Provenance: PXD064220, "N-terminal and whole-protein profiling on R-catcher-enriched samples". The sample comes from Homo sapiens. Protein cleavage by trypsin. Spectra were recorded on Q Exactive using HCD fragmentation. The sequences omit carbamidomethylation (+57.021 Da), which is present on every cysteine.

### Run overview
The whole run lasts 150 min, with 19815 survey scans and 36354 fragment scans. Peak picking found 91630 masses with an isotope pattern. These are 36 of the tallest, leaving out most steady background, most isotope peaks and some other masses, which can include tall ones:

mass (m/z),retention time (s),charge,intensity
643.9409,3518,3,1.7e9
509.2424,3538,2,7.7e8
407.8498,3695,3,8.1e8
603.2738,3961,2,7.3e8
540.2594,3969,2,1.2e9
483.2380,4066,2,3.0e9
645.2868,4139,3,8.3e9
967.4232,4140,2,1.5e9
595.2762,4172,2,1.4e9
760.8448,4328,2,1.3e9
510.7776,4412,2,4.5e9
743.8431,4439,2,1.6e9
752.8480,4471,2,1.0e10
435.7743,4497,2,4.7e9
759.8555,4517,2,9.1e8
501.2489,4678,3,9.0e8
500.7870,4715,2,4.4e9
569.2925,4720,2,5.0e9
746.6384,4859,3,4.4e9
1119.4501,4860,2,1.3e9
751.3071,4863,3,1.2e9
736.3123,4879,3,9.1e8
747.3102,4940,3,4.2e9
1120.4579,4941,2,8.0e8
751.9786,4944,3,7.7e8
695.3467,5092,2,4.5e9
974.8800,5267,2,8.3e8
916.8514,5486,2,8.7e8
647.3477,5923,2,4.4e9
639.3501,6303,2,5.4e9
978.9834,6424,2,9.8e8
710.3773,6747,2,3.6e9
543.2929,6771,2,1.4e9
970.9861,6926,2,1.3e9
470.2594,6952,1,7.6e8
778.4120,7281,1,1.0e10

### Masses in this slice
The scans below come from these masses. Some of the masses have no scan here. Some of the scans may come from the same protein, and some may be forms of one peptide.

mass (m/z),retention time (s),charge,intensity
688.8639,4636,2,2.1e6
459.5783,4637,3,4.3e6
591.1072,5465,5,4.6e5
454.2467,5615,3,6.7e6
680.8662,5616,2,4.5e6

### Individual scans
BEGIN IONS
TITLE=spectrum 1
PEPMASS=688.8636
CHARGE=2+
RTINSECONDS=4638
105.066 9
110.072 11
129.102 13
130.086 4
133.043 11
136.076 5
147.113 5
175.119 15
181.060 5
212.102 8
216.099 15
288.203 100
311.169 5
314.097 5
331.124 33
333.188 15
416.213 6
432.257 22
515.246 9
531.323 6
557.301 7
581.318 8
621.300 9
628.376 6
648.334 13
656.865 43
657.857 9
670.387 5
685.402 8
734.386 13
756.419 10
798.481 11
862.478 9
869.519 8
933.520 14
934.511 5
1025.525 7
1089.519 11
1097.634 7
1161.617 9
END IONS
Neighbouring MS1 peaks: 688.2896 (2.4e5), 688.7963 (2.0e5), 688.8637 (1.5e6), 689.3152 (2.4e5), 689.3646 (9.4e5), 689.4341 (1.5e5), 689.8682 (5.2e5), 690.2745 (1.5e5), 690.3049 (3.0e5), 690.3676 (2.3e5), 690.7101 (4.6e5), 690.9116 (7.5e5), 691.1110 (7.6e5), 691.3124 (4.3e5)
Best hit: SQDLAKIM(ox)ADIR (99%)
From: Keratin, type I cytoskeletal 18 (KRT18, P05783) (or a close relative)
Fragment assignments:
y2: 288.203
parent-CH4SO 2+: 656.865
b3: 331.124
y1: 175.119
b2: 216.099
y8: 933.520
y6: 734.386
b10: 1089.519
y7-CH4SO: 798.481
b7: 756.419
y10: 1161.617
y7: 862.478
b5: 515.246
y5: 621.300
y10 2+: 581.318
y8-CH4SO: 869.519
y5-CH4SO: 557.301
b10-CH4SO: 1025.525
y10-CH4SO: 1097.634
y6-CH4SO: 670.387
b3-NH3: 314.097

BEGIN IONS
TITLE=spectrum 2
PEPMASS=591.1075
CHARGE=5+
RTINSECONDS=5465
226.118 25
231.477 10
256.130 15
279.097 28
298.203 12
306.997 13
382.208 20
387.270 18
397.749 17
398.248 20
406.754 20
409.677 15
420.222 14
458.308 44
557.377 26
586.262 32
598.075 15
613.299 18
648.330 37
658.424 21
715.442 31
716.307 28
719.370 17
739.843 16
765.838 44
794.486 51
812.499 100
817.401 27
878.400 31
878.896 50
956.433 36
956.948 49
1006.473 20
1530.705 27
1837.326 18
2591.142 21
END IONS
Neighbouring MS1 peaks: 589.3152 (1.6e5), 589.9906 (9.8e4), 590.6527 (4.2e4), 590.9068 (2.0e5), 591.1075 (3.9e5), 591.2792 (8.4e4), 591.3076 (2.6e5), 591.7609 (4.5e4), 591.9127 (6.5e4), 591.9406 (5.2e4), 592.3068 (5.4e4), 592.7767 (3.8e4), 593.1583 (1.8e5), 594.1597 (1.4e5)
Best hit: YDPHEHELICHVPAGVGVQPGTVALVR isolated at M+1 (90%)
From: GrpE protein homolog 2, mitochondrial (GRPEL2, Q8TAA5)
Fragment assignments:
y8: 812.499
y8-H2O: 794.486
b15 2+ isotope: 878.896
y4: 458.308
b12 2+: 765.838
b17 2+: 956.433
b15 2+: 878.400
y7: 715.442
b2: 279.097
b11 2+: 716.307
y5: 557.377
internal QP: 226.118
y6: 658.424
y8 2+: 406.754
internal GVQP: 382.208
y8-H2O 2+ isotope: 398.248
y3: 387.270
y8-H2O 2+: 397.749
internal PGT: 256.130

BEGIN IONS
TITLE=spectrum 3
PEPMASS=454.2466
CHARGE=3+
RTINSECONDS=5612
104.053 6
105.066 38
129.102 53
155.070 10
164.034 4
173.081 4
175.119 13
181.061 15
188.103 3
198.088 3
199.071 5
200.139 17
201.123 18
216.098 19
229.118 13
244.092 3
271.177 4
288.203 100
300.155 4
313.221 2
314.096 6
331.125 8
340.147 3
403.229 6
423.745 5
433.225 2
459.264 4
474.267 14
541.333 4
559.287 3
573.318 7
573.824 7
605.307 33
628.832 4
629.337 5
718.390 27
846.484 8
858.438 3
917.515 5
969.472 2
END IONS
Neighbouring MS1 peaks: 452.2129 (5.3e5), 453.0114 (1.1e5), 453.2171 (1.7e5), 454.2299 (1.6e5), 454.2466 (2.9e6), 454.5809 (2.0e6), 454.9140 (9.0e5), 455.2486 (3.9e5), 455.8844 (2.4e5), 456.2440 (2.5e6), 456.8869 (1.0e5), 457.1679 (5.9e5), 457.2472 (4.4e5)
Against scan 1, the neutral mass is about 15.99 Da lighter. Shared peaks include scan 1's b2, b3, y1 and y2. Shifted by that mass, divided by the ion's charge: scan 1's y5 to 605.307, y6 to 718.390, y7 to 846.484, y8 to 917.515, y10 2+ to 573.318.
Best hit: SQDLAKIMADIR (99%)
From: Keratin, type I cytoskeletal 18 (KRT18, P05783) (or a close relative)
Fragment assignments:
y2: 288.203
y5: 605.307
y6: 718.390
b2: 216.098
internal DL-CO: 201.123
internal AK: 200.139
y4: 474.267
internal DL: 229.118
y1: 175.119
y7: 846.484
b3: 331.125
y10 2+ isotope: 573.824
y10 2+: 573.318
M immonium: 104.053
b3-NH3: 314.096
y3: 403.229
y7 2+: 423.745
b2-NH3: 199.071
y11-NH3 2+ isotope: 629.337
y8: 917.515
y11-NH3 2+: 628.832
y2-NH3: 271.177
internal DLA: 300.155
y8 2+: 459.264
b2-H2O: 198.088
a2: 188.103
internal QD: 244.092
internal LAK: 313.221

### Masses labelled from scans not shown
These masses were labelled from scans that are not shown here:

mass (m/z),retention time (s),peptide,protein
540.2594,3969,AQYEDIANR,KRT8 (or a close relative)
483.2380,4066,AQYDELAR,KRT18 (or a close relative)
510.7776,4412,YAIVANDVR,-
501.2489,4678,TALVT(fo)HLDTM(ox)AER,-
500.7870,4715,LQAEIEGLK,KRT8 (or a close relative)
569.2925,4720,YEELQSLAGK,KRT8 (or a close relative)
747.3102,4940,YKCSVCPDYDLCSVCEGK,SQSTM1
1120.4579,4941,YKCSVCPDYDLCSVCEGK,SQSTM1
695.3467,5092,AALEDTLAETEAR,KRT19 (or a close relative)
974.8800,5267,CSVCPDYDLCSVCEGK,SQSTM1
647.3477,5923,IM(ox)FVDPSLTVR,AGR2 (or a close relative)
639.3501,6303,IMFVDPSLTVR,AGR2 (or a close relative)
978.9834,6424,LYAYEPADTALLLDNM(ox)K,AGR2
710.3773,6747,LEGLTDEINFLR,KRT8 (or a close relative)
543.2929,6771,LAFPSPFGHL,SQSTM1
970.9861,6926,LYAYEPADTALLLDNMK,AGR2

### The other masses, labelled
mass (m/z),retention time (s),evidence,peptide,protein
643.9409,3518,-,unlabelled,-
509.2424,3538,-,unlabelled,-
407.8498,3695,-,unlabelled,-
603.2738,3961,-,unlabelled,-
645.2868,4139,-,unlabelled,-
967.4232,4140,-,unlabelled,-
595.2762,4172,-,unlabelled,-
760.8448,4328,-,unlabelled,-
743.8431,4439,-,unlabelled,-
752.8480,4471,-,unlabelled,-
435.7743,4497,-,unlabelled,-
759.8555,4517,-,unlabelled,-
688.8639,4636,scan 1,SQDLAKIM(ox)ADIR,KRT18 (or a close relative)
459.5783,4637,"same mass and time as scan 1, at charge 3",SQDLAKIM(ox)ADIR,KRT18 (or a close relative)
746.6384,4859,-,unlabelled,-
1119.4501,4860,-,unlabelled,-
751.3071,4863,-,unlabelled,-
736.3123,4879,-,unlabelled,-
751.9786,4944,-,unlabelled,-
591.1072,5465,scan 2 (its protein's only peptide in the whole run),YDPHEHELICHVPAGVGVQPGTVALVR isolated at M+1,GRPEL2 (rests on one peptide)
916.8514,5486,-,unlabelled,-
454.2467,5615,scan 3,SQDLAKIMADIR,KRT18 (or a close relative)
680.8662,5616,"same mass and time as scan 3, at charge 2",SQDLAKIMADIR,KRT18 (or a close relative)
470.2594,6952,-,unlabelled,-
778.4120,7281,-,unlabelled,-